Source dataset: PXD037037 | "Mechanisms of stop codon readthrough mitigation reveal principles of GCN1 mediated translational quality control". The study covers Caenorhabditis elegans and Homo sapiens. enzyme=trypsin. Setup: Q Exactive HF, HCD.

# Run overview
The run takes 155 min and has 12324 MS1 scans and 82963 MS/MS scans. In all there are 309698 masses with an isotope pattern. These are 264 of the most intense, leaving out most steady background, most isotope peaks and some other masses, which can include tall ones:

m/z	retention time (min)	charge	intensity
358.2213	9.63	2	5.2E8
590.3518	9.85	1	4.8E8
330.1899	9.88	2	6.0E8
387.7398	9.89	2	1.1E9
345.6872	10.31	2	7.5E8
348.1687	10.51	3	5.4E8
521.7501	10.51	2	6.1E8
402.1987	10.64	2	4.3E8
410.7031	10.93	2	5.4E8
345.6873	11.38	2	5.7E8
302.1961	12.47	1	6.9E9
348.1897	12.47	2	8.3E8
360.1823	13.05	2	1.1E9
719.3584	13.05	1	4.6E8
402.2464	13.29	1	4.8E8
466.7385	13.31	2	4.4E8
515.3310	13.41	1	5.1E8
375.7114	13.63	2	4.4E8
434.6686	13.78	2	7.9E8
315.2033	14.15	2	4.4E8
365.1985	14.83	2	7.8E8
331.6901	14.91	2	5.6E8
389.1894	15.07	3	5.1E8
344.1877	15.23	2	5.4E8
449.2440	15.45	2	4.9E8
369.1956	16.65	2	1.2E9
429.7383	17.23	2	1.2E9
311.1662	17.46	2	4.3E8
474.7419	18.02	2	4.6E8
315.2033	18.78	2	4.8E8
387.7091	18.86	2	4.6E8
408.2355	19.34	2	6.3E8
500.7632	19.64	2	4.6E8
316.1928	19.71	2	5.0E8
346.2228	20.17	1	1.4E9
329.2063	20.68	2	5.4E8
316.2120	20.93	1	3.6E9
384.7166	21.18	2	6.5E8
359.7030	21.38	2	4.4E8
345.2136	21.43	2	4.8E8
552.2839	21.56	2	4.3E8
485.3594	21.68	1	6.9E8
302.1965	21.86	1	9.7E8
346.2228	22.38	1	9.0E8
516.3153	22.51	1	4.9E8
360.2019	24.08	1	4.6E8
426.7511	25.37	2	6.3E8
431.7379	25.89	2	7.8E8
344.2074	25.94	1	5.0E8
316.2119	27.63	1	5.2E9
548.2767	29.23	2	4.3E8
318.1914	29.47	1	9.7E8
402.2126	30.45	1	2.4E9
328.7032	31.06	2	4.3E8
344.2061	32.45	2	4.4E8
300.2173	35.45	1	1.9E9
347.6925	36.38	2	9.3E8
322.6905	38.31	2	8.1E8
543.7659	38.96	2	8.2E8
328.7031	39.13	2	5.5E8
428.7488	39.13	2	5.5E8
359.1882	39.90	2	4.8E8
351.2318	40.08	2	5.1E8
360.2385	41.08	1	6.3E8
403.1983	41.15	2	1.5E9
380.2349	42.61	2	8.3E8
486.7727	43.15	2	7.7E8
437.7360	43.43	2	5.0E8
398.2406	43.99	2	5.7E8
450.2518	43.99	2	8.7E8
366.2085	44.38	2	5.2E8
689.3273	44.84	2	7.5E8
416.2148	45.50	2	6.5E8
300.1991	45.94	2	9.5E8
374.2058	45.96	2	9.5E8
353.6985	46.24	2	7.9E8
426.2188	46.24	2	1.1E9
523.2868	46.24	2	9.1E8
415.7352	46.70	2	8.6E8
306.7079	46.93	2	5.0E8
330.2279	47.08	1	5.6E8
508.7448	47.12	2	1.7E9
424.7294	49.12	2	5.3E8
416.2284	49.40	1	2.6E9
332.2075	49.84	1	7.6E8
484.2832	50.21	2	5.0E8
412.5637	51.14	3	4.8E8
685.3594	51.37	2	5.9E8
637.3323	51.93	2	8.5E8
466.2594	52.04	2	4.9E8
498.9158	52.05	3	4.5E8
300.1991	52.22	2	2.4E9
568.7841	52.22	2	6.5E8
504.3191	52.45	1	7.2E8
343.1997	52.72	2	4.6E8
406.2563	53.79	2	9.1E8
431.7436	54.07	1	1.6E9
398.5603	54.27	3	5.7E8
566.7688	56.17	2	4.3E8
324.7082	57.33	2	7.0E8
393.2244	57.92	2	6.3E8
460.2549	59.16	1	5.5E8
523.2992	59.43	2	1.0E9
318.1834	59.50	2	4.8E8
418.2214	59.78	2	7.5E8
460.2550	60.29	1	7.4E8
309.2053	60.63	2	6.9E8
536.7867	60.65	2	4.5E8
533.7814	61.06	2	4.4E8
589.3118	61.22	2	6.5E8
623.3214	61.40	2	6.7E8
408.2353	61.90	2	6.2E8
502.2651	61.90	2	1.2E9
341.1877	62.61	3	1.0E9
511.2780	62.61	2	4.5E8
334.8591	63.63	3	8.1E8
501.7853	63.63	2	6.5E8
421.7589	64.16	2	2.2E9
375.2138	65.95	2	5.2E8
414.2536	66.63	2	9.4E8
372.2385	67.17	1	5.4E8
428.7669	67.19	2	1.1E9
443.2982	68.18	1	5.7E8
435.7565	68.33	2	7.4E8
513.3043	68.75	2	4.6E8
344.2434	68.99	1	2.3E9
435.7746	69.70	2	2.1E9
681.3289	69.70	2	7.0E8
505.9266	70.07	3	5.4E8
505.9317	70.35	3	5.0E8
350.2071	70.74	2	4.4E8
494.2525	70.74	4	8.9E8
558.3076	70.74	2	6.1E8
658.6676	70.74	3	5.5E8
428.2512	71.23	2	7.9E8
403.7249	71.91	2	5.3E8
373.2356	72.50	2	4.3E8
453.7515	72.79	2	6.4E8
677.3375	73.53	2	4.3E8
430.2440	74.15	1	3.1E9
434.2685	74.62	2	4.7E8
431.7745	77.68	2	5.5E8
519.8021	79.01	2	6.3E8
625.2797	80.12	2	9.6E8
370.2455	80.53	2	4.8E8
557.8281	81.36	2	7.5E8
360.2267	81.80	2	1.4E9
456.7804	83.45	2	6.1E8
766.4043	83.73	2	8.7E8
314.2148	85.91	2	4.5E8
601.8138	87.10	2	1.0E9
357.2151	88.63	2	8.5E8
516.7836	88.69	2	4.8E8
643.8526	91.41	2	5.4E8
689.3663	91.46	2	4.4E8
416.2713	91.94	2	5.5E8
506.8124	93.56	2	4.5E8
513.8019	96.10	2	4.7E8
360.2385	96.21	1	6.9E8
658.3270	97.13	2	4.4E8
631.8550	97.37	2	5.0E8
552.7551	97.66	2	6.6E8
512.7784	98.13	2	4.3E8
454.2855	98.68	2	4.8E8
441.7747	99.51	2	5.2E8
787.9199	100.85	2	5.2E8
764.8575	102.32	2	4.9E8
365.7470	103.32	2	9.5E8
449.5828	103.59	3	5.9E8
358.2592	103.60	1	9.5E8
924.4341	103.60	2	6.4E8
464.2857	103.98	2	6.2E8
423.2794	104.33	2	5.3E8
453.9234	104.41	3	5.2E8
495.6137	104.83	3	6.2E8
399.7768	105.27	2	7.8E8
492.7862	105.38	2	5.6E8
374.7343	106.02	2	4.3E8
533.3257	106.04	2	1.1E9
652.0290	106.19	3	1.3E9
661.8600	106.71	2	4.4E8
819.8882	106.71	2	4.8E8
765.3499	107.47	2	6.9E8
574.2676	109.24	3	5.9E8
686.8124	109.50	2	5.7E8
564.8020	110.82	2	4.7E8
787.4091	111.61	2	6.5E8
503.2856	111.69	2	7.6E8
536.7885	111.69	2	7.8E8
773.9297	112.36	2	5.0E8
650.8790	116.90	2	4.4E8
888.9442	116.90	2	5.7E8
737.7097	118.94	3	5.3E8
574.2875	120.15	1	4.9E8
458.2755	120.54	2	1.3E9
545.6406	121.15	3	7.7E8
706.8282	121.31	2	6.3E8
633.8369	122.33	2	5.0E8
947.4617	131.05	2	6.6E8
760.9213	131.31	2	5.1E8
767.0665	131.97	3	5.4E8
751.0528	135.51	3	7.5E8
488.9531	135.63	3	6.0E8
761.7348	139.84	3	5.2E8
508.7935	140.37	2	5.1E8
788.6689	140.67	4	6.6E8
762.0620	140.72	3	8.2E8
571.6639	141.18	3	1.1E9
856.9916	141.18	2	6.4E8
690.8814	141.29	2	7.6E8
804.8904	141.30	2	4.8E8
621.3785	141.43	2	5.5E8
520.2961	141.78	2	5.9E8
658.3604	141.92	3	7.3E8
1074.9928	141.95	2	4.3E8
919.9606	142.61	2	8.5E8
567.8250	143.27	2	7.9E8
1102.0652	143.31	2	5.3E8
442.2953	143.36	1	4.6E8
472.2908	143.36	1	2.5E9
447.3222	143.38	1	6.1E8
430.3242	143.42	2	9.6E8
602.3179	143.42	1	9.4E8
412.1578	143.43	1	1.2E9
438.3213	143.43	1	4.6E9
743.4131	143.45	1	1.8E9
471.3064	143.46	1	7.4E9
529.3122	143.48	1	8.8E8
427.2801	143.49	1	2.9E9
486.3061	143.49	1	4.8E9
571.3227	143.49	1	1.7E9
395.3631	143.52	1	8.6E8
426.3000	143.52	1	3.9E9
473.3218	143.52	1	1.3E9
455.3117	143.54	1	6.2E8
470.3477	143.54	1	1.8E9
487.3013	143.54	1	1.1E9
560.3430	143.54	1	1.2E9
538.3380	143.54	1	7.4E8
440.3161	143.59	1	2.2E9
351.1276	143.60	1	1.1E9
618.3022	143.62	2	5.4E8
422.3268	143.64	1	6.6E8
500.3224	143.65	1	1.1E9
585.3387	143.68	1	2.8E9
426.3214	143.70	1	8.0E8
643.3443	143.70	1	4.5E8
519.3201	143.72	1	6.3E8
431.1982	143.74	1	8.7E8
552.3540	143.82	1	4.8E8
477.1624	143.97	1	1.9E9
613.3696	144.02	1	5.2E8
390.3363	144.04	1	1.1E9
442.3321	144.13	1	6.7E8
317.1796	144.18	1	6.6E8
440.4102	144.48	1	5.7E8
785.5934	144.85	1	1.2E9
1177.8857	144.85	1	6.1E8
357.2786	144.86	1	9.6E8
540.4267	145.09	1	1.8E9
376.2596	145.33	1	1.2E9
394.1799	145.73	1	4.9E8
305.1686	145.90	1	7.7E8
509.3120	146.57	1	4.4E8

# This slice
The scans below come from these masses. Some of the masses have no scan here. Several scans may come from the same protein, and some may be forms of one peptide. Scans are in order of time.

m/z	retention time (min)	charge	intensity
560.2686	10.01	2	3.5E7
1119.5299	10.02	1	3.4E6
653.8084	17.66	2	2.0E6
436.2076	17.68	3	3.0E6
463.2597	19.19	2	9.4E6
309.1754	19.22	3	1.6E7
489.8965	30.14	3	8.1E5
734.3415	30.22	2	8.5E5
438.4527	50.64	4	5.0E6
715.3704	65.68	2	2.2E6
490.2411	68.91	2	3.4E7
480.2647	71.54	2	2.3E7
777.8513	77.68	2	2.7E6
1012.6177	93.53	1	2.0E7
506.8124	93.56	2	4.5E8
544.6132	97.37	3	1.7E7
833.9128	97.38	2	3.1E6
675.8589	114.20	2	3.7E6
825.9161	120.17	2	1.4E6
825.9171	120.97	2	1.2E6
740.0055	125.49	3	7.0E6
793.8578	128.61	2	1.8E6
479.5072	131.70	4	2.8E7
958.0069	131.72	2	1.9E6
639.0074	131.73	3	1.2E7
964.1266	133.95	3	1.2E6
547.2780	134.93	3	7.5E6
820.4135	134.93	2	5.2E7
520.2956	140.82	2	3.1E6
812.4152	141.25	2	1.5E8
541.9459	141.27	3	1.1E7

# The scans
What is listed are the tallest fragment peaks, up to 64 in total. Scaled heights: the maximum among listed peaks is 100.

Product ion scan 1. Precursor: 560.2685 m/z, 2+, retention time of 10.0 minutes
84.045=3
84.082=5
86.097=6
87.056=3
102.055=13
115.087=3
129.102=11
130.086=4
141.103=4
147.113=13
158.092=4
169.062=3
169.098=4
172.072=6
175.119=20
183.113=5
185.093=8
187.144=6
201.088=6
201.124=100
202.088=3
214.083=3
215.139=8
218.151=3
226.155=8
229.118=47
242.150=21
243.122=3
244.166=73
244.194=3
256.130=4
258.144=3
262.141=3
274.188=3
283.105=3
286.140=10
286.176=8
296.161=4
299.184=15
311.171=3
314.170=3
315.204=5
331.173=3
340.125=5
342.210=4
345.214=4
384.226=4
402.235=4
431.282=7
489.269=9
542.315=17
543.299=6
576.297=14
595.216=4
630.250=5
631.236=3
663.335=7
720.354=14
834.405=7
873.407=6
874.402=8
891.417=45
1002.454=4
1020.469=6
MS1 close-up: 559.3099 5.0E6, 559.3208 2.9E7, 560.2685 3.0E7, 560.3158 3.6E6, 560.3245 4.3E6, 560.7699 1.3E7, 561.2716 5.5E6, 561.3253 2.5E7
Candidate: VEGNGSSSGTPK - high, 99%
From: Peptidyl-prolyl cis-trans isomerase 7 (cyn-7, P52015)
Fragment assignments: 84.045 [imm(E-H2O)]; 84.082 [imm(K-NH3)]; 87.056 [imm(N)]; 102.055 [imm(E)]; 129.102 [y1-H2O]; 130.086 [y1-NH3]; 147.113 [y1]; 172.072 [internal-GN]; 201.124 [a2]; 226.155 [y2-H2O]; 229.118 [b2]; 244.166 [y2]; 256.130 [internal-GTP]; 258.144 [a3]; 286.140 [b3]; 345.214 [y3]; 384.226 [y4-H2O]; 402.235 [y4]; 489.269 [y5]; 576.297 [y6]; 663.335 [y7]; 720.354 [y8]; 834.405 [y9]; 873.407 [y10-H2O]; 874.402 [y10-NH3]; 891.417 [y10]; 1002.454 [y11-H2O]; 1020.469 [y11]

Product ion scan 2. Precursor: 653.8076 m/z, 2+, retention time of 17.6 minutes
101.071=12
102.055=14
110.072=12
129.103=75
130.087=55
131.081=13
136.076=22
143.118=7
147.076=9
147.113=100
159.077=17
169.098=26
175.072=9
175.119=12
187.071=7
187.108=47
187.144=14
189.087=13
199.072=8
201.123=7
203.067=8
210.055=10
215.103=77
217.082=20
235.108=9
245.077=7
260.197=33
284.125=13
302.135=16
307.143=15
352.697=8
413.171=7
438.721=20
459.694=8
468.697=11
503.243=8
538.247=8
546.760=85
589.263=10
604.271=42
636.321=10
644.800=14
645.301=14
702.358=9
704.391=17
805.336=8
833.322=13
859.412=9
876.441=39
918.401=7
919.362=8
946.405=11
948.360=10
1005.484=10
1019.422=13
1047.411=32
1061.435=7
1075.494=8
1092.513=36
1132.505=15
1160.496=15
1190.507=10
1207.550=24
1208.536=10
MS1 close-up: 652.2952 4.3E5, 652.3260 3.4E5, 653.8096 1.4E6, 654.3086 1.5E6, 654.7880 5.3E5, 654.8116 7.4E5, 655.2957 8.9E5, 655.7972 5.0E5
Candidate: VDSEGDRC[Carbamidomethyl]QLK - high, 99%
From: Proteasome subunit pbs-5 (pbs-5, Q9XUV0)
Fragment assignments: 101.071 [imm(Q)]; 102.055 [imm(E)]; 129.103 [y1-H2O]; 130.087 [y1-NH3]; 147.113 [y1]; 159.077 [internal-EG-CO]; 175.072 [internal-DS-CO]; 187.071 [internal-EG]; 187.108 [a2]; 189.087 [internal-SE-CO]; 199.072 [internal-SE-H2O]; 203.067 [internal-DS]; 215.103 [b2]; 217.082 [internal-SE]; 260.197 [y2]; 284.125 [b3-H2O]; 302.135 [b3]; 352.697 [y5^2]; 413.171 [b4-H2O]; 438.721 [y7^2]; 503.243 [y8^2]; 538.247 [y9-NH3^2]; 546.760 [y9^2]; 604.271 [y10^2]; 644.800 [precursor-H2O^2]; 645.301 [precursor-NH3^2]; 704.391 [y5]; 859.412 [y7-NH3]; 876.441 [y7]; 919.362 [b8]; 1005.484 [y8]; 1019.422 [a9]; 1047.411 [b9]; 1075.494 [y9-NH3]; 1092.513 [y9]; 1132.505 [a10]; 1160.496 [b10]; 1190.507 [y10-NH3]; 1207.550 [y10]

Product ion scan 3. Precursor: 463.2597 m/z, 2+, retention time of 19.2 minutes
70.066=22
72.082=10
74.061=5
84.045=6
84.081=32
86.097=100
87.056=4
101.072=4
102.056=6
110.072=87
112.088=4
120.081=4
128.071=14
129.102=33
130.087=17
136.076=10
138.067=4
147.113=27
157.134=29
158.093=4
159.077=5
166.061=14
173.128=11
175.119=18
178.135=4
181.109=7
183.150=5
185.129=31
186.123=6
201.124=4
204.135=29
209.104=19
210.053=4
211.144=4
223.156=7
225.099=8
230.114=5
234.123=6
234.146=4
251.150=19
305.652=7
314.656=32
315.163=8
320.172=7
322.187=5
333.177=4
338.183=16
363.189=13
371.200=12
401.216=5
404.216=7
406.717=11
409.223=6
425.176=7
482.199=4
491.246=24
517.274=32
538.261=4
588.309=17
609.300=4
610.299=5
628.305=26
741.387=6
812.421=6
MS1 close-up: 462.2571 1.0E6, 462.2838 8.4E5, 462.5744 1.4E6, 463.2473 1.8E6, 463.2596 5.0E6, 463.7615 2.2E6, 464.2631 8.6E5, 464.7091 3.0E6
Candidate: IAIHSAEGK - high, 99%
From: MICOS complex subunit MIC60-1 (immt-1, Q22505)
Fragment assignments: 84.045 [imm(E-H2O)]; 84.081 [imm(K-NH3)]; 86.097 [imm(L/I)]; 102.056 [imm(E)]; 110.072 [imm(H)]; 129.102 [y1-H2O]; 130.087 [y1-NH3]; 147.113 [y1]; 157.134 [a2]; 159.077 [internal-SA]; 185.129 [b2]; 186.123 [y2-H2O]; 204.135 [y2]; 223.156 [internal-IH-CO]; 225.099 [internal-HS]; 251.150 [internal-IH]; 305.652 [y6-H2O^2]; 314.656 [y6^2]; 315.163 [y3-H2O]; 320.172 [internal-IHS-H2O]; 322.187 [internal-AIH]; 333.177 [y3]; 338.183 [internal-IHS]; 371.200 [y7^2]; 404.216 [y4]; 406.717 [y8^2]; 425.176 [internal-HSAE]; 491.246 [y5]; 610.299 [y6-H2O]; 628.305 [y6]; 741.387 [y7]; 812.421 [y8]

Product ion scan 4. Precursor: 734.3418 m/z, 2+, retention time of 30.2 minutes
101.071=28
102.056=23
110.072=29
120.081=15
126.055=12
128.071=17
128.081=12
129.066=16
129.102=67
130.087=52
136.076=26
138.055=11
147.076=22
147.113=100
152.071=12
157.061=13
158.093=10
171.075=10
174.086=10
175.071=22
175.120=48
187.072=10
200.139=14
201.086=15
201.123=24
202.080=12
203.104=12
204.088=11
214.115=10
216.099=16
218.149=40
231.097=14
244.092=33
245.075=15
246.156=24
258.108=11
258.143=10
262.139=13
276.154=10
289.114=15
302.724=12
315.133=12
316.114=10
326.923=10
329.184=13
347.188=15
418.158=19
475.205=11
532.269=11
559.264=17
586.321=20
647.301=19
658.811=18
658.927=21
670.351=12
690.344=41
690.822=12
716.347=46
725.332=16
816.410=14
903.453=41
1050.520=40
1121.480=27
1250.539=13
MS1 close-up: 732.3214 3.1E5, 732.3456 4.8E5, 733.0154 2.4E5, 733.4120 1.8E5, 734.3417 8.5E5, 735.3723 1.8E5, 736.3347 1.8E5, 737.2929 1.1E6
Candidate: SSNEFSTRPDEAK - high, 99%
From: Ribosome-recycling factor, mitochondrial (mrrf-1, P91478)
Fragment assignments: 102.056 [imm(E)]; 120.081 [imm(F)]; 129.102 [y1-H2O]; 130.087 [y1-NH3]; 147.076 [a2]; 147.113 [y1]; 157.061 [b2-H2O]; 174.086 [internal-SN-CO]; 175.071 [b2]; 200.139 [y2-H2O]; 201.086 [internal-EA]; 201.123 [y2-NH3]; 202.080 [internal-SN]; 216.099 [internal-NE-CO]; 218.149 [y2]; 244.092 [internal-NE]; 245.075 [internal-DE]; 289.114 [b3]; 316.114 [internal-DEA]; 329.184 [y3-H2O]; 347.188 [y3]; 418.158 [b4]; 559.264 [y5]; 647.301 [y11^2]; 690.822 [y12^2]; 725.332 [precursor-H2O^2]; 816.410 [y7]; 903.453 [y8]; 1050.520 [y9]; 1121.480 [b10]; 1250.539 [b11]

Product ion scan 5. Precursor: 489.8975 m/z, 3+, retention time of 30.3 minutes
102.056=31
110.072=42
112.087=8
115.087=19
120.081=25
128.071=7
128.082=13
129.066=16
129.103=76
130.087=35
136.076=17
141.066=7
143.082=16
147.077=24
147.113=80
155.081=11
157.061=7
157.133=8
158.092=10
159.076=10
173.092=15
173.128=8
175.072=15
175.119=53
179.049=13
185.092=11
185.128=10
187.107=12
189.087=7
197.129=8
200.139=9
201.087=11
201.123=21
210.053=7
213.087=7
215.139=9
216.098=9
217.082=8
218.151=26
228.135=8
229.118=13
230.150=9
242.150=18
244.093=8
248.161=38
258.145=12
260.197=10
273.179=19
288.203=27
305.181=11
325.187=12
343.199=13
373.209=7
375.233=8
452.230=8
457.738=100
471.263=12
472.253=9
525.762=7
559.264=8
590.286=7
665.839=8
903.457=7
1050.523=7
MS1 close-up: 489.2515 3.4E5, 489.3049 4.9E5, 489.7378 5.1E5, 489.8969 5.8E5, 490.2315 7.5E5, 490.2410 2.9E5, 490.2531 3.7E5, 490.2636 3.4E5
Same neutral mass as scan 4, in a different charge state and at about the same time. Recurring here: that scan's b2, y1, y2, y8 and y9.
Candidate: SSNEFSTRPDEAK - high, 99%
From: Ribosome-recycling factor, mitochondrial (mrrf-1, P91478)
Fragment assignments: 102.056 [imm(E)]; 112.087 [imm(R-NH3)]; 120.081 [imm(F)]; 129.103 [y1-H2O]; 130.087 [y1-NH3]; 147.077 [a2]; 147.113 [y1]; 157.061 [b2-H2O]; 175.072 [b2]; 200.139 [y2-H2O]; 201.123 [y2-NH3]; 218.151 [y2]; 452.230 [y8^2]; 525.762 [y9^2]; 590.286 [y10^2]; 903.457 [y8]; 1050.523 [y9]

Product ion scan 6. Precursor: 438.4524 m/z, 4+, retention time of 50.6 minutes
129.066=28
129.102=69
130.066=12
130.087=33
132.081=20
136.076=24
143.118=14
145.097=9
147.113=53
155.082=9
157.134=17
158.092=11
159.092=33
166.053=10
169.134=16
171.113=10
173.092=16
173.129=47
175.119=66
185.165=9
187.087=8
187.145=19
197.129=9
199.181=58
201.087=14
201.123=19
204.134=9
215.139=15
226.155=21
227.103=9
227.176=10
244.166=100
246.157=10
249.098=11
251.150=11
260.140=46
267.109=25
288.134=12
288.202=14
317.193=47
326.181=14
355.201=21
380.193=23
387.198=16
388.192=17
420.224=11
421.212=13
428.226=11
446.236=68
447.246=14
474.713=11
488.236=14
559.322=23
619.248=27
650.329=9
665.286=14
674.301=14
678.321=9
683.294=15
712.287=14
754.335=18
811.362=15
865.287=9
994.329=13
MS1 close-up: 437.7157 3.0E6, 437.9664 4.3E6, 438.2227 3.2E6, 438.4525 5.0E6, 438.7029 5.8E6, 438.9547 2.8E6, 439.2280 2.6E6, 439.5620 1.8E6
Candidate: IITWC[Carbamidomethyl]EHHADDEPK - high, 99%
From: Skp1-related protein (skr-3, G5EE67)
Fragment assignments: 129.102 [y1-H2O]; 130.087 [y1-NH3]; 147.113 [y1]; 159.092 [imm(W)]; 199.181 [a2]; 226.155 [y2-H2O]; 227.176 [b2]; 244.166 [y2]; 355.201 [y3-H2O]; 474.713 [y8^2]; 488.236 [y4]; 619.248 [y10^2]; 674.301 [y6]; 712.287 [y11^2]; 811.362 [y7]
Apparently also in the isolation window: EHLSSEALEAAR [z=3] - 175.119 [y1]; 246.157 [y2]; 267.109 [b2]; 317.193 [y3]; 380.193 [b3]; 446.236 [y4]; 559.322 [y5]; 754.335 [b7]

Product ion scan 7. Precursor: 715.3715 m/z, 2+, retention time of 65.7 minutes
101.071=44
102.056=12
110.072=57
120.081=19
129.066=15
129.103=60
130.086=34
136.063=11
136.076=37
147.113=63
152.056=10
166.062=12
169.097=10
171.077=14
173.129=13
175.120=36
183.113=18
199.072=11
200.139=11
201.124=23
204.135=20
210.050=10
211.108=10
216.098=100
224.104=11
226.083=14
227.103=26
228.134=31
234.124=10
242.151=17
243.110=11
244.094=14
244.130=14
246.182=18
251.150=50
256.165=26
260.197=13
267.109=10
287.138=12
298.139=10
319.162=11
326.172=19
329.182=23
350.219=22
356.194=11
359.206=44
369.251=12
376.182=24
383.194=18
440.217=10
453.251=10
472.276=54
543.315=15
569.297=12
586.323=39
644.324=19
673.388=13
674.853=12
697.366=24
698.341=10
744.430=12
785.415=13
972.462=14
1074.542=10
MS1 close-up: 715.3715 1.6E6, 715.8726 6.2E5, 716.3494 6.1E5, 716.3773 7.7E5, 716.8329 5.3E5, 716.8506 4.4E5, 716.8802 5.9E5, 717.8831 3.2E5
Candidate: unidentified

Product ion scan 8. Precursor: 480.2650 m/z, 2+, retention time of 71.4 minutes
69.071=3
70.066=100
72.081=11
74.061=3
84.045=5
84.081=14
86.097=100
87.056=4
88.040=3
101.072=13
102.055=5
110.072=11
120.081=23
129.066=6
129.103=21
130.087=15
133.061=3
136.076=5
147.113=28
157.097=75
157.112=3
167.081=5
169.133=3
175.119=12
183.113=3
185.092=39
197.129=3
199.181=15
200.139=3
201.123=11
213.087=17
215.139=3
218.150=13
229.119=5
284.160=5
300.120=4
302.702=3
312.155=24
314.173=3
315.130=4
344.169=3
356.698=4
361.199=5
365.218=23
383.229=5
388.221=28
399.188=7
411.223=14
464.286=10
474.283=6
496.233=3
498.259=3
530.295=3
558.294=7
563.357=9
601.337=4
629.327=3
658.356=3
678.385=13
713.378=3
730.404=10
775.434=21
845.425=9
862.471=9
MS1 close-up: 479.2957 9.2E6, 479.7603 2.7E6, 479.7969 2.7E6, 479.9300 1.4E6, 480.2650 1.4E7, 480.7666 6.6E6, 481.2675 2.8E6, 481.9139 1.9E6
Candidate: PSPDVVFAK - high, 99%
From: MICOS complex subunit MIC60-1 (immt-1, Q22505)
Fragment assignments: 70.066 [imm(P)]; 72.081 [imm(V)]; 84.081 [imm(K-NH3)]; 88.040 [imm(D)]; 120.081 [imm(F)]; 129.103 [y1-H2O]; 130.087 [y1-NH3]; 147.113 [y1]; 157.097 [a2]; 167.081 [b2-H2O]; 185.092 [b2]; 200.139 [y2-H2O]; 201.123 [y2-NH3]; 213.087 [internal-PD]; 218.150 [y2]; 300.120 [internal-SPD]; 312.155 [internal-PDV]; 314.173 [internal-DVV]; 365.218 [y3]; 388.221 [y7^2]; 399.188 [internal-SPDV]; 411.223 [internal-PDVV]; 464.286 [y4]; 558.294 [internal-PDVVF]; 563.357 [y5]; 629.327 [internal-PDVVFA]; 678.385 [y6]; 775.434 [y7]; 862.471 [y8]

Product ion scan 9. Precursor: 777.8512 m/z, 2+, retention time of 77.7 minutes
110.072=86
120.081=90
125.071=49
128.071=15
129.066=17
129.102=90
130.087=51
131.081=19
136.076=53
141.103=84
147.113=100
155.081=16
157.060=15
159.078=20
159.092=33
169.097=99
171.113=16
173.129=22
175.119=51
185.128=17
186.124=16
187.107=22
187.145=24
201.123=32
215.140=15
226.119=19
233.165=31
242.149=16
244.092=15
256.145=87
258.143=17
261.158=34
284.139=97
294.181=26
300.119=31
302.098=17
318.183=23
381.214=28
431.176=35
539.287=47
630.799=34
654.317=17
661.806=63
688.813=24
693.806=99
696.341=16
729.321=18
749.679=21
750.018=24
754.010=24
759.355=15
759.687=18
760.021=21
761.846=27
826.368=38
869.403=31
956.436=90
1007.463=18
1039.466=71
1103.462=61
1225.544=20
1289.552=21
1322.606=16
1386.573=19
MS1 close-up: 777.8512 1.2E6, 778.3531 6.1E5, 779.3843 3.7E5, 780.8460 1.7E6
Candidate: PAPWM[Oxidation]SSQDGTSFK - high, 98%
From: Replication factor C subunit 1 (rfc-1, Q18841)
Fragment assignments: 120.081 [imm(F)]; 129.102 [y1-H2O]; 130.087 [y1-NH3]; 141.103 [a2]; 147.113 [y1]; 159.092 [imm(W)]; 169.097 [b2]; 294.181 [y2]; 381.214 [y3]; 431.176 [internal-PWM[Oxidation]]; 539.287 [y5]; 654.317 [y6]; 661.806 [y12-CH4SO^2]; 693.806 [y12^2]; 729.321 [y13^2]; 869.403 [y8]; 956.436 [y9]; 1039.466 [y10-CH4SO]; 1103.462 [y10]; 1225.544 [y11-CH4SO]; 1289.552 [y11]; 1322.606 [y12-CH4SO]

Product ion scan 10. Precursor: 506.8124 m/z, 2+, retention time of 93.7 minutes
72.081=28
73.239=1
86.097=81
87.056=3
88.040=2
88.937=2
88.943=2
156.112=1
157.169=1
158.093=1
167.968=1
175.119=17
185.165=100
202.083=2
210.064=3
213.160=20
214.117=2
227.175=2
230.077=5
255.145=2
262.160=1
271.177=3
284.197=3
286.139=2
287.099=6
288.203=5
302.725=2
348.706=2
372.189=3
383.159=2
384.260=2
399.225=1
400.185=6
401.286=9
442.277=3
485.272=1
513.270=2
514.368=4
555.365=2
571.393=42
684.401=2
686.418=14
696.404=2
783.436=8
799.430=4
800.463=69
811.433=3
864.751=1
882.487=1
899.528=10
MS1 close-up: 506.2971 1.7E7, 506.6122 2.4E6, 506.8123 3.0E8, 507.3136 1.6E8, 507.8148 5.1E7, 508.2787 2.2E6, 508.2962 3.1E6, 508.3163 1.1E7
Candidate: LVNDGLIIR - high, 99%
From: Large ribosomal subunit protein eL19 (rpl-19, O02639)
Fragment assignments: 72.081 [imm(V)]; 86.097 [imm(L/I)]; 87.056 [imm(N)]; 88.040 [imm(D)]; 158.093 [y1-NH3]; 175.119 [y1]; 185.165 [a2]; 202.083 [internal-ND-CO]; 213.160 [b2]; 214.117 [internal-VN]; 227.175 [internal-LI]; 230.077 [internal-ND]; 271.177 [y2-NH3]; 284.197 [internal-GLI]; 286.139 [internal-DGL]; 287.099 [internal-NDG]; 288.203 [y2]; 384.260 [y3-NH3]; 399.225 [internal-DGLI]; 400.185 [internal-NDGL]; 401.286 [y3]; 514.368 [y4]; 571.393 [y5]; 686.418 [y6]; 783.436 [y7-NH3]; 800.463 [y7]; 899.528 [y8]

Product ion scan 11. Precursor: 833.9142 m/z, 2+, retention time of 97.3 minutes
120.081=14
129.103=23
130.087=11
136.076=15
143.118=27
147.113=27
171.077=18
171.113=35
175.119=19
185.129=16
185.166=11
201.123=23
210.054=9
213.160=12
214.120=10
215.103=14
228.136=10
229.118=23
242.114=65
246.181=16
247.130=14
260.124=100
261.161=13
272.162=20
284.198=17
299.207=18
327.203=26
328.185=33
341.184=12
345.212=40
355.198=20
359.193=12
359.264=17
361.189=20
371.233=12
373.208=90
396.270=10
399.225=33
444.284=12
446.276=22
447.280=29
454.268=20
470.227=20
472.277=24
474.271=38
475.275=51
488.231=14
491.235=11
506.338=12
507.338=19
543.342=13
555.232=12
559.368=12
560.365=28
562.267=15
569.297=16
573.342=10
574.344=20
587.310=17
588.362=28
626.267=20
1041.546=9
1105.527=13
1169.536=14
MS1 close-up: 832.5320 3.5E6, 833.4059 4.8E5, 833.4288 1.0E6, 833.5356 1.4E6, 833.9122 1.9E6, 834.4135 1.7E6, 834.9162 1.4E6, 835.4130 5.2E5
Candidate: GLLDVTTQNVANM[Oxidation]M[Oxidation]K - fairly high, 90%
From: Skp1-related protein (skr-3, G5EE67)
Fragment assignments: 129.103 [y1-H2O]; 130.087 [y1-NH3]; 143.118 [a2]; 147.113 [y1]; 171.113 [b2]; 284.198 [b3]; 371.233 [a4]; 399.225 [b4]; 555.232 [y4]; 562.267 [y5-CH4SO]; 626.267 [y5]; 1041.546 [b10]; 1105.527 [y10-CH4SO]; 1169.536 [y10]

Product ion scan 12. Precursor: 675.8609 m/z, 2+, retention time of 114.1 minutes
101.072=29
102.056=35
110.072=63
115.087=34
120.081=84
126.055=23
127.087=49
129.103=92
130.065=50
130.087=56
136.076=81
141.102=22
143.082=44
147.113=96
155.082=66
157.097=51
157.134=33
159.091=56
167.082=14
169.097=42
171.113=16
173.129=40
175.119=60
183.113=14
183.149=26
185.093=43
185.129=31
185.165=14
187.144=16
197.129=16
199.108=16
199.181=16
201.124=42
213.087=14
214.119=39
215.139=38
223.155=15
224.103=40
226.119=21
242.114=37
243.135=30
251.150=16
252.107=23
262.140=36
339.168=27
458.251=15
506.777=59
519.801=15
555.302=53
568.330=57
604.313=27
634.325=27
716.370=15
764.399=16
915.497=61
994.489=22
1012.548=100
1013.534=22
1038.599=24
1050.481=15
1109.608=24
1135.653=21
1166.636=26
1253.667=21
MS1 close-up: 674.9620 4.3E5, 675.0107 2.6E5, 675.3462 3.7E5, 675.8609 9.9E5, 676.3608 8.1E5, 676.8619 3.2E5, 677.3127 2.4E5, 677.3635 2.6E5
Candidate: PSGPPPALSWVDK - high, 99%
From: Replication factor C subunit 1 (rfc-1, Q18841)
Fragment assignments: 129.103 [y1-H2O]; 130.087 [y1-NH3]; 147.113 [y1]; 157.097 [a2]; 159.091 [imm(W)]; 167.082 [b2-H2O]; 185.093 [b2]; 214.119 [a3]; 224.103 [b3-H2O]; 242.114 [b3]; 262.140 [y2]; 339.168 [b4]; 458.251 [y8^2]; 506.777 [y9^2]; 555.302 [y10^2]; 604.313 [b7]; 634.325 [y5]; 915.497 [y8]; 1012.548 [y9]; 1109.608 [y10]; 1166.636 [y11]; 1253.667 [y12]

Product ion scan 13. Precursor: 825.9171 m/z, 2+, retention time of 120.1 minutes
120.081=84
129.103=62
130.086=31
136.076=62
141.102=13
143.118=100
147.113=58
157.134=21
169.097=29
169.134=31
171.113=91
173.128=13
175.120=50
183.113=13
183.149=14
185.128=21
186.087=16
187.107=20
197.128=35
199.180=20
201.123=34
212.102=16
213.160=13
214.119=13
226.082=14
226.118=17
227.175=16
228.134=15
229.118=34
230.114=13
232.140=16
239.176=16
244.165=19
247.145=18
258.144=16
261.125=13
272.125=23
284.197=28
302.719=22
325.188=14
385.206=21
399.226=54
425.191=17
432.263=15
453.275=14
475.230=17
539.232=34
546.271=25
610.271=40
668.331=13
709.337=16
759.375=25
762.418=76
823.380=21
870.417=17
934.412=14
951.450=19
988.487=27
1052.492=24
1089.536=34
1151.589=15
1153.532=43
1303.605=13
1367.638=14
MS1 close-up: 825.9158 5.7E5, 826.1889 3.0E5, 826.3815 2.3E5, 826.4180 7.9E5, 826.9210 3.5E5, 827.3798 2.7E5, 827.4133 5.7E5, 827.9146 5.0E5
Relative to scan 11, the neutral mass is about 15.99 Da lighter. Shared peaks include that scan's b2, b3, b4 and y1. Shifted by that mass: scan 11's y4 to 539.232, y5 to 610.271, y10 to 1153.532.
Candidate: GLLDVTTQNVANM[Oxidation]MK - low, 50%; alternatively GLLDVTTQNVANMM[Oxidation]K - low, 50%
From: Skp1-related protein (skr-3, G5EE67)
Fragment assignments (first sequence): 129.103 [y1-H2O]; 130.086 [y1-NH3]; 143.118 [a2]; 147.113 [y1]; 171.113 [b2]; 261.125 [y2-NH3]; 284.197 [b3]; 399.226 [b4]; 425.191 [y3]; 475.230 [y4-CH4SO]; 539.232 [y4]; 546.271 [y5-CH4SO]; 610.271 [y5]; 709.337 [y6]; 823.380 [y7]; 934.412 [y8-NH3]; 951.450 [y8]; 988.487 [y9-CH4SO]; 1052.492 [y9]; 1089.536 [y10-CH4SO]; 1153.532 [y10]; 1367.638 [y12]

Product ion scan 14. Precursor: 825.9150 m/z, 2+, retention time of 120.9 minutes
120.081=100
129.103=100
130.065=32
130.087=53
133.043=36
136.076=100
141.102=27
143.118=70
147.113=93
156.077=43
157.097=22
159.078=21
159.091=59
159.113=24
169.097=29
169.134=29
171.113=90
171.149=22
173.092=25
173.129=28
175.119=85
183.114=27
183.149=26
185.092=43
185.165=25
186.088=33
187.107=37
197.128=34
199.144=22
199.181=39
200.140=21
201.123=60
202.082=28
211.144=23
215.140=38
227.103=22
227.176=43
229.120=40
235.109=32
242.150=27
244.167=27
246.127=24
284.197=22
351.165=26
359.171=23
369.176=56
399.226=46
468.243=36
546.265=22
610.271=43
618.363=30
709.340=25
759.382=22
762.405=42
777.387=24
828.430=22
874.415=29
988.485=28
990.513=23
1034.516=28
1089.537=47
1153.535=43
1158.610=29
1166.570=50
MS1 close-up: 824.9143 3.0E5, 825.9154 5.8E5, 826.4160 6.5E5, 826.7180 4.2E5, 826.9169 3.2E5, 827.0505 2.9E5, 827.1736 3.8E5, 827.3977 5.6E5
Compared with scan 11, the neutral mass is about 16.00 Da lighter. Shared peaks include that scan's b2, b3, b4 and y1. Moved by the same mass: that scan's y5 to 610.271, y10 to 1153.535.
Candidate: GLLDVTTQNVANM[Oxidation]MK - low, 55%; alternatively GLLDVTTQNVANMM[Oxidation]K - low, 45%
From: Skp1-related protein (skr-3, G5EE67)
Fragment assignments (first sequence): 129.103 [y1-H2O]; 130.087 [y1-NH3]; 143.118 [a2]; 147.113 [y1]; 171.113 [b2]; 284.197 [b3]; 399.226 [b4]; 610.271 [y5]; 709.340 [y6]; 759.382 [y7-CH4SO]; 988.485 [y9-CH4SO]; 1089.537 [y10-CH4SO]; 1153.535 [y10]

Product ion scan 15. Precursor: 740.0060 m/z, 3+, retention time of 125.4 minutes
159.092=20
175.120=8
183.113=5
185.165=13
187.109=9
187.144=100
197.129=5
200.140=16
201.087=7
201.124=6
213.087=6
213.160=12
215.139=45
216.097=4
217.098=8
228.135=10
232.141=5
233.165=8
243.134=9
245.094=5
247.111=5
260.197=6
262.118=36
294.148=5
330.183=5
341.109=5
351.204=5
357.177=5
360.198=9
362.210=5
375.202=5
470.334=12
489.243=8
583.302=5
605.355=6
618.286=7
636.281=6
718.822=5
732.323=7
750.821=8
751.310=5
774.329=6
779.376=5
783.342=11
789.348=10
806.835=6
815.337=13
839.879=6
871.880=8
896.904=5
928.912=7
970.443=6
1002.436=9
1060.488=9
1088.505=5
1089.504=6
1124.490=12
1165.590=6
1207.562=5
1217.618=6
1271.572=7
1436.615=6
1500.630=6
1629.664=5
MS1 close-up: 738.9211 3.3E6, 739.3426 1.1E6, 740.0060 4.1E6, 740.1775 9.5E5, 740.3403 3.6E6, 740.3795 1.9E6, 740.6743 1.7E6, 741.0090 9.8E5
Candidate: TLFNIENDFSEEEREAM[Oxidation]K - high, 99%
From: Skp1-related protein (skr-3, G5EE67)
Fragment assignments: 187.144 [a2]; 197.129 [b2-H2O]; 215.139 [b2]; 294.148 [y2]; 357.177 [internal-NIE]; 362.210 [b3]; 375.202 [internal-LFN]; 636.281 [y10^2]; 718.822 [y12-CH4SO^2]; 750.821 [y12^2]; 779.376 [y6]; 783.342 [y13-CH4SO^2]; 806.835 [y13-NH3^2]; 815.337 [y13^2]; 839.879 [y14-CH4SO^2]; 871.880 [y14^2]; 896.904 [y15-CH4SO^2]; 928.912 [y15^2]; 970.443 [y16-CH4SO^2]; 1002.436 [y16^2]; 1060.488 [y9-CH4SO]; 1124.490 [y9]; 1207.562 [y10-CH4SO]; 1271.572 [y10]; 1500.630 [y12]; 1629.664 [y13]

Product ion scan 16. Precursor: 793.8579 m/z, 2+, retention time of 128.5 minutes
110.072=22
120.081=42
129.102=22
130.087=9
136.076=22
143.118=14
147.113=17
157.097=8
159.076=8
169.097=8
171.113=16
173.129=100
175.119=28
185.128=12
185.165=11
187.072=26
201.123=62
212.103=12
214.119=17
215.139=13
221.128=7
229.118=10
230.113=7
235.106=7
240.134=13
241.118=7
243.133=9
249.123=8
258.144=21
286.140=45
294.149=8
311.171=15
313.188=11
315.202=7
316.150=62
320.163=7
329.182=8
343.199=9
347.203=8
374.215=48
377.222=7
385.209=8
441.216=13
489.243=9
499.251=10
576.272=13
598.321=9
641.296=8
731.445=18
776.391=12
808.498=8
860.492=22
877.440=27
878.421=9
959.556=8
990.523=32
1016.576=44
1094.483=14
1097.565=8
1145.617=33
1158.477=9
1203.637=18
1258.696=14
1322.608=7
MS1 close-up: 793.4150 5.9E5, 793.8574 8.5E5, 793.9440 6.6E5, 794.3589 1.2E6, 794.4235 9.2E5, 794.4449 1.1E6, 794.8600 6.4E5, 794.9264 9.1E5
Candidate: TVDISEWDAEFM[Oxidation]K - high, 99%
From: Skp1-related protein (skr-3, G5EE67)
Fragment assignments: 120.081 [imm(F)]; 129.102 [y1-H2O]; 130.087 [y1-NH3]; 147.113 [y1]; 173.129 [a2]; 201.123 [b2]; 294.149 [y2]; 316.150 [b3]; 441.216 [y3]; 641.296 [y5]; 1094.483 [y9-CH4SO]; 1158.477 [y9]

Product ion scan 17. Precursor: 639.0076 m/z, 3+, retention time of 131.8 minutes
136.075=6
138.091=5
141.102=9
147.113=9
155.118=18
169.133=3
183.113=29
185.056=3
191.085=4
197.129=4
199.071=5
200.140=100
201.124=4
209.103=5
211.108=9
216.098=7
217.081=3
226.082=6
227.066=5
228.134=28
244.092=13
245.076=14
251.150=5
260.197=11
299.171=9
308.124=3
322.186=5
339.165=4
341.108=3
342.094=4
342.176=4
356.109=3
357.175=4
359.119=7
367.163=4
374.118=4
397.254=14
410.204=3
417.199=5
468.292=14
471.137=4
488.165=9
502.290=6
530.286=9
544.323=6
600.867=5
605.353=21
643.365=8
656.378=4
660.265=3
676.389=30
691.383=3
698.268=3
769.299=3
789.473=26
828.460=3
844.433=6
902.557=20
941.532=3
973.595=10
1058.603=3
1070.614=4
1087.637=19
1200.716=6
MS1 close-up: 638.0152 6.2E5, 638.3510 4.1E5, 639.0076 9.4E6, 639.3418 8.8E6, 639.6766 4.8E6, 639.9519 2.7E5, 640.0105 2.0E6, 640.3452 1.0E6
Candidate: NLNEDELNALIAHAHLK - high, 99%
From: MICOS complex subunit MIC60-1 (immt-1, Q22505)
Fragment assignments: 147.113 [y1]; 200.140 [a2]; 209.103 [internal-AH]; 211.108 [b2-NH3]; 216.098 [internal-NE-CO]; 217.081 [internal-ED-CO]; 226.082 [internal-NE-H2O]; 227.066 [internal-ED-H2O]; 228.134 [b2]; 244.092 [internal-NE]; 245.076 [internal-ED]; 251.150 [internal-HL]; 260.197 [y2]; 299.171 [internal-LNA]; 322.186 [internal-IAH]; 339.165 [internal-LNE-H2O]; 341.108 [internal-NED-H2O]; 342.176 [b3]; 356.109 [internal-EDE-H2O]; 357.175 [internal-LNE]; 359.119 [internal-NED]; 374.118 [internal-EDE]; 397.254 [y3]; 417.199 [internal-AHAH]; 468.292 [y4]; 488.165 [internal-NEDE]; 544.323 [y10^2]; 600.867 [y11^2]; 605.353 [y5]; 656.378 [y12-H2O^2]; 676.389 [y6]; 698.268 [b6-NH3]; 789.473 [y7]; 844.433 [y15^2]; 902.557 [y8]; 973.595 [y9]; 1070.614 [y10-NH3]; 1087.637 [y10]; 1200.716 [y11]

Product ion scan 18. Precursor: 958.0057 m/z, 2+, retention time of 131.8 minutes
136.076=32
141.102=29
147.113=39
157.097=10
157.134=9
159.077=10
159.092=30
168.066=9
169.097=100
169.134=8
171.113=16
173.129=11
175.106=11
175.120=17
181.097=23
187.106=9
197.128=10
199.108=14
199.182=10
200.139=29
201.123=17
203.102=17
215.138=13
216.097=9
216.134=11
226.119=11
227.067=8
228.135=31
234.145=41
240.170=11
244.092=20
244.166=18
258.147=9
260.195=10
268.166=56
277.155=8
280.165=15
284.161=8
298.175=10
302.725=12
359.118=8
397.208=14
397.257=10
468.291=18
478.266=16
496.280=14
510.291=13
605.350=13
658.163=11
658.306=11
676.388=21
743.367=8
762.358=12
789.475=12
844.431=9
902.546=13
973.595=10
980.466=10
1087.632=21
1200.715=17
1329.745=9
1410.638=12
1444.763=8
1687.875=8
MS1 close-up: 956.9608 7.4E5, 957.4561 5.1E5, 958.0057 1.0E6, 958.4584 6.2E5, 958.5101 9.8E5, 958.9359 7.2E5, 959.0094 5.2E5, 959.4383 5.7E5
Same neutral mass as scan 17, at another charge and at about the same time. The peaks in common include scan 17's y5, y6, y7, y8, y9, y10, y11 and y15^2.
Candidate: NLNEDELNALIAHAHLK - high, 99%
From: MICOS complex subunit MIC60-1 (immt-1, Q22505)
Fragment assignments: 147.113 [y1]; 200.139 [a2]; 228.135 [b2]; 260.195 [y2]; 359.118 [internal-NED]; 397.257 [y3]; 468.291 [y4]; 605.350 [y5]; 676.388 [y6]; 789.475 [y7]; 844.431 [y15^2]; 902.546 [y8]; 973.595 [y9]; 1087.632 [y10]; 1200.715 [y11]; 1329.745 [y12]; 1444.763 [y13]; 1687.875 [y15]

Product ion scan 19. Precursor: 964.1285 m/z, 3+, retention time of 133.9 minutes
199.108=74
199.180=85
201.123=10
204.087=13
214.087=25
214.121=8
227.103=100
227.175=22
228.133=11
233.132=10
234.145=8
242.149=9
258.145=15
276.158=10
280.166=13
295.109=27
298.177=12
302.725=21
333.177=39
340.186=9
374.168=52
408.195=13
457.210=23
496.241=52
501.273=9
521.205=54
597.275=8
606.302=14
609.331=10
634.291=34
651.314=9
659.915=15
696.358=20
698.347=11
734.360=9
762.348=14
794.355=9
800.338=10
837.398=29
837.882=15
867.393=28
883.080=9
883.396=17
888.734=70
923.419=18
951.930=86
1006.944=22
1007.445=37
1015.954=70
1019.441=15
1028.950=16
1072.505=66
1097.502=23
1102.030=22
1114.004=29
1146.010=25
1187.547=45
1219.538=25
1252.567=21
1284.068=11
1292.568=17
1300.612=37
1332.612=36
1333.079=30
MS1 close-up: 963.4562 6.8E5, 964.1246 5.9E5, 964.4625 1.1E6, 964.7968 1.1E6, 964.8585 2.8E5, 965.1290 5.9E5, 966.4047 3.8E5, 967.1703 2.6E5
Candidate: IIPEFM[Oxidation]IQGGDFTRGN[Deamidated]GTGGESIYGEK - fairly high, 90%
From: Peptidyl-prolyl cis-trans isomerase 7 (cyn-7, P52015)
Fragment assignments: 199.108 [internal-PE-CO]; 199.180 [a2]; 201.123 [internal-SI]; 227.103 [internal-PE]; 227.175 [b2]; 242.149 [internal-IQ]; 258.145 [y2-H2O]; 276.158 [y2]; 295.109 [internal-FM[Oxidation]]; 333.177 [y3]; 340.186 [internal-IPE]; 408.195 [internal-FM[Oxidation]I]; 496.241 [y4]; 521.205 [internal-PEFM[Oxidation]]; 609.331 [y5]; 634.291 [internal-PEFM[Oxidation]I]; 696.358 [y6]; 762.348 [internal-PEFM[Oxidation]IQ]; 837.398 [y16^2]; 888.734 [y25^3]; 923.419 [y18^2]; 951.930 [y19^2]; 1006.944 [y20-H2O^2]; 1007.445 [y20-NH3^2]; 1015.954 [y20^2]; 1072.505 [y21^2]; 1097.502 [y11]; 1146.010 [y22^2]; 1187.547 [y23-CH4SO^2]; 1219.538 [y23^2]; 1284.068 [y24^2]; 1332.612 [y25^2]

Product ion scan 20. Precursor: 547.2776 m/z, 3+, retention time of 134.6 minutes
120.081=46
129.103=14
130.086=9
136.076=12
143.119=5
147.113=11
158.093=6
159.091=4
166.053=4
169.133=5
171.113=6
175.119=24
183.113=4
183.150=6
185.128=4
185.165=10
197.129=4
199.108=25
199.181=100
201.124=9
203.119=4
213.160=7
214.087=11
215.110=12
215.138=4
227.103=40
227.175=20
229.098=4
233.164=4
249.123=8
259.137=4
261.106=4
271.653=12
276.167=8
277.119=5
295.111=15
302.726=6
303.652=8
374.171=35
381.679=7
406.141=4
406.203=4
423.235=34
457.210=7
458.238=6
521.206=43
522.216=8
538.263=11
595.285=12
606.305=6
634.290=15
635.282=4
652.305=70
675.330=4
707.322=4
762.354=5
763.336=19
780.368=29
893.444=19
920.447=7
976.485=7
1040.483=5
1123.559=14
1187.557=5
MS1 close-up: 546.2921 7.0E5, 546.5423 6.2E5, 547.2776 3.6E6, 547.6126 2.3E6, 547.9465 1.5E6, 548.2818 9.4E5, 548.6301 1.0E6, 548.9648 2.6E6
Candidate: IIPEFM[Oxidation]IQGGDFTR - high, 99%
From: Peptidyl-prolyl cis-trans isomerase 7 (cyn-7, P52015) (or a close relative)
Fragment assignments: 120.081 [imm(F)]; 158.093 [y1-NH3]; 175.119 [y1]; 199.108 [internal-PE-CO]; 199.181 [a2]; 203.119 [y3-H2O^2]; 227.103 [internal-PE]; 227.175 [b2]; 249.123 [internal-FT]; 259.137 [y2-NH3]; 276.167 [y2]; 277.119 [internal-EF]; 295.111 [internal-FM[Oxidation]]; 374.171 [internal-PEF]; 381.679 [y7-H2O^2]; 423.235 [y3]; 521.206 [internal-PEFM[Oxidation]]; 538.263 [y4]; 595.285 [y5]; 634.290 [y6-H2O]; 635.282 [y6-NH3]; 652.305 [y6]; 675.330 [y12-CH4SO^2]; 707.322 [y12^2]; 762.354 [y7-H2O]; 763.336 [y7-NH3]; 780.368 [y7]; 893.444 [y8]; 976.485 [y9-CH4SO]; 1040.483 [y9]; 1123.559 [y10-CH4SO]; 1187.557 [y10]

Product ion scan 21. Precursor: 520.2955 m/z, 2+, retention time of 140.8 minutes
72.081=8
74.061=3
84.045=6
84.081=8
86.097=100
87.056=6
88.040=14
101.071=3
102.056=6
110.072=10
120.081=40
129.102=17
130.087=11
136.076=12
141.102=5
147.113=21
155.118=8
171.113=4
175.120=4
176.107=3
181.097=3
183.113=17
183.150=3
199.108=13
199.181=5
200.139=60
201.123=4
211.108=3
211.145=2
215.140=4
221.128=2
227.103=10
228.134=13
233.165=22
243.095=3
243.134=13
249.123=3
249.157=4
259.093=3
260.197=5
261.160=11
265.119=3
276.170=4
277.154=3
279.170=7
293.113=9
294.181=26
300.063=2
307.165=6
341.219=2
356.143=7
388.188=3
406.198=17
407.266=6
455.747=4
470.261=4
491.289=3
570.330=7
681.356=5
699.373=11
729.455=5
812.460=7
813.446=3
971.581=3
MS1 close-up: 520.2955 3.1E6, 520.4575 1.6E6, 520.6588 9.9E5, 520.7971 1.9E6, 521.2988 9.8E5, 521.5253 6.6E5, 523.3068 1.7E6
Candidate: NLIEYIFK - high, 99%
From: Large ribosomal subunit protein eL19 (rpl-19, O02639)
Fragment assignments: 84.045 [imm(E-H2O)]; 84.081 [imm(K-NH3)]; 86.097 [imm(L/I)]; 87.056 [a1]; 102.056 [imm(E)]; 120.081 [imm(F)]; 129.102 [y1-H2O]; 130.087 [y1-NH3]; 136.076 [imm(Y)]; 147.113 [y1]; 200.139 [a2]; 211.108 [b2-NH3]; 215.140 [internal-IE-CO]; 228.134 [b2]; 233.165 [internal-IF-CO]; 243.134 [internal-IE]; 261.160 [internal-IF]; 265.119 [internal-EY-CO]; 276.170 [y2-H2O]; 277.154 [y2-NH3]; 293.113 [internal-EY]; 294.181 [y2]; 341.219 [b3]; 388.188 [internal-IEY-H2O]; 406.198 [internal-IEY]; 407.266 [y3]; 470.261 [b4]; 570.330 [y4]; 681.356 [y5-H2O]; 699.373 [y5]; 812.460 [y6]

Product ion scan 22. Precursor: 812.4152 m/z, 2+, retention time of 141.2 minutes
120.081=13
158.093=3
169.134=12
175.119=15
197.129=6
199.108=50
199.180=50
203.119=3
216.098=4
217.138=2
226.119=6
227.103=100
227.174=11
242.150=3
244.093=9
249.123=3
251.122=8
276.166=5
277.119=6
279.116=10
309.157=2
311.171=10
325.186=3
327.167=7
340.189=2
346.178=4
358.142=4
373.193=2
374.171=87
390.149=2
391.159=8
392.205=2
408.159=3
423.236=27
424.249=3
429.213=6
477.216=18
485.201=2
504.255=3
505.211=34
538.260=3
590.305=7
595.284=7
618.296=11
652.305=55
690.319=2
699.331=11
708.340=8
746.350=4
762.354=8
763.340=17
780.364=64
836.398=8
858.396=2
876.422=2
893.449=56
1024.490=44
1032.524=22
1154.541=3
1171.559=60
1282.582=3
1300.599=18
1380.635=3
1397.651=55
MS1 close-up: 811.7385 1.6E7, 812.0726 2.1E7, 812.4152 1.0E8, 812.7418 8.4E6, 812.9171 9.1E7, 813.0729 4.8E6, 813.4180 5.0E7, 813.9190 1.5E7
Against scan 20, this peptide measures about 16.00 Da lighter. The peaks in common include that scan's y1, y2, y3, y4, y5, y6, y7 and y8. Shifted by that mass, divided by the ion's charge: scan 20's y9 to 1024.490, y10 to 1171.559, y12^2 to 699.331.
Candidate: IIPEFMIQGGDFTR - high, 99%
From: Peptidyl-prolyl cis-trans isomerase 7 (cyn-7, P52015) (or a close relative)
Fragment assignments: 120.081 [imm(F)]; 158.093 [y1-NH3]; 175.119 [y1]; 199.108 [internal-PE-CO]; 199.180 [a2]; 227.103 [internal-PE]; 227.174 [b2]; 242.150 [internal-IQ]; 249.123 [internal-FT]; 251.122 [internal-FM-CO]; 276.166 [y2]; 277.119 [internal-EF]; 279.116 [internal-FM]; 340.189 [internal-IPE]; 373.193 [internal-MIQ]; 374.171 [internal-PEF]; 390.149 [internal-EFM-H2O]; 408.159 [internal-EFM]; 423.236 [y3]; 505.211 [internal-PEFM]; 538.260 [y4]; 595.284 [y5]; 618.296 [internal-PEFMI]; 652.305 [y6]; 690.319 [y12-H2O^2]; 699.331 [y12^2]; 746.350 [internal-PEFMIQ]; 762.354 [y7-H2O]; 763.340 [y7-NH3]; 780.364 [y7]; 876.422 [y8-NH3]; 893.449 [y8]; 1024.490 [y9]; 1154.541 [y10-NH3]; 1171.559 [y10]; 1282.582 [y11-H2O]; 1300.599 [y11]; 1380.635 [y12-NH3]; 1397.651 [y12]

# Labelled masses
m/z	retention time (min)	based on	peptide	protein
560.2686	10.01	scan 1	VEGNGSSSGTPK	cyn-7
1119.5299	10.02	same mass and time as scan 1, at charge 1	VEGNGSSSGTPK	cyn-7
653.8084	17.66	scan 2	VDSEGDRC[Carbamidomethyl]QLK	pbs-5
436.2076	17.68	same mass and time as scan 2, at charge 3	VDSEGDRC[Carbamidomethyl]QLK	pbs-5
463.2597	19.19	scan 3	IAIHSAEGK	immt-1
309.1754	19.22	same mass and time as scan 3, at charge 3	IAIHSAEGK	immt-1
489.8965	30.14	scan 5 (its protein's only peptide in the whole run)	SSNEFSTRPDEAK	mrrf-1 (rests on one peptide)
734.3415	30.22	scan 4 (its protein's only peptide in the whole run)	SSNEFSTRPDEAK	mrrf-1 (rests on one peptide)
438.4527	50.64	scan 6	IITWC[Carbamidomethyl]EHHADDEPK	skr-3
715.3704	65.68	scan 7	unassigned	-
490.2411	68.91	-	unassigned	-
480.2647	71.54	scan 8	PSPDVVFAK	immt-1
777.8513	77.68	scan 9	PAPWM[Oxidation]SSQDGTSFK	rfc-1
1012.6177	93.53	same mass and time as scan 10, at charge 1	LVNDGLIIR	rpl-19
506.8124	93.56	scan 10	LVNDGLIIR	rpl-19
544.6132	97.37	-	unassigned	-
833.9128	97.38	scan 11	GLLDVTTQNVANM[Oxidation]M[Oxidation]K	skr-3
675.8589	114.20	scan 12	PSGPPPALSWVDK	rfc-1
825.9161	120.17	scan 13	GLLDVTTQNVANM[Oxidation]MK (site uncertain)	skr-3
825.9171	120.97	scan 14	GLLDVTTQNVANM[Oxidation]MK (site uncertain)	skr-3
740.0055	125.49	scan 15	TLFNIENDFSEEEREAM[Oxidation]K	skr-3
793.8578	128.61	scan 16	TVDISEWDAEFM[Oxidation]K	skr-3
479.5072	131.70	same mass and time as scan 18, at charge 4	NLNEDELNALIAHAHLK	immt-1
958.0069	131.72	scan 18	NLNEDELNALIAHAHLK	immt-1
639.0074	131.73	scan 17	NLNEDELNALIAHAHLK	immt-1
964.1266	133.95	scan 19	IIPEFM[Oxidation]IQGGDFTRGN[Deamidated]GTGGESIYGEK	cyn-7
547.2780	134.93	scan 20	IIPEFM[Oxidation]IQGGDFTR	cyn-7 (or a close relative)
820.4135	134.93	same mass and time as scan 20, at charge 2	IIPEFM[Oxidation]IQGGDFTR	cyn-7 (or a close relative)
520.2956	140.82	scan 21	NLIEYIFK	rpl-19
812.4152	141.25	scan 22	IIPEFMIQGGDFTR	cyn-7 (or a close relative)
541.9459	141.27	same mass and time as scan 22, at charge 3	IIPEFMIQGGDFTR	cyn-7 (or a close relative)

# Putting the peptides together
- Scans 1, 19, 20 and 22: 3 peptides of Peptidyl-prolyl cis-trans isomerase 7 (cyn-7, P52015). These scans cover residues 63-89 and 149-160 of its 171 residues. 1 of the peptides could also come from a close relative.
- Scans 3, 8, 17 and 18: 3 peptides of MICOS complex subunit MIC60-1 (immt-1, Q22505). These scans cover residues 151-159, 169-177 and 325-341 of its 679 residues.
- Scans 6, 11, 13, 14, 15 and 16: 4 peptides of Skp1-related protein (skr-3, G5EE67). These scans cover residues 66-79, 87-99, 119-133 and 142-159 of its 167 residues.
- Scans 9 and 12: 2 peptides of Replication factor C subunit 1 (rfc-1, Q18841). These scans cover residues 271-283 and 328-341 of its 839 residues.
- Scans 10 and 21: 2 peptides of Large ribosomal subunit protein eL19 (rpl-19, O02639). These scans cover residues 44-52 and 137-144 of its 198 residues.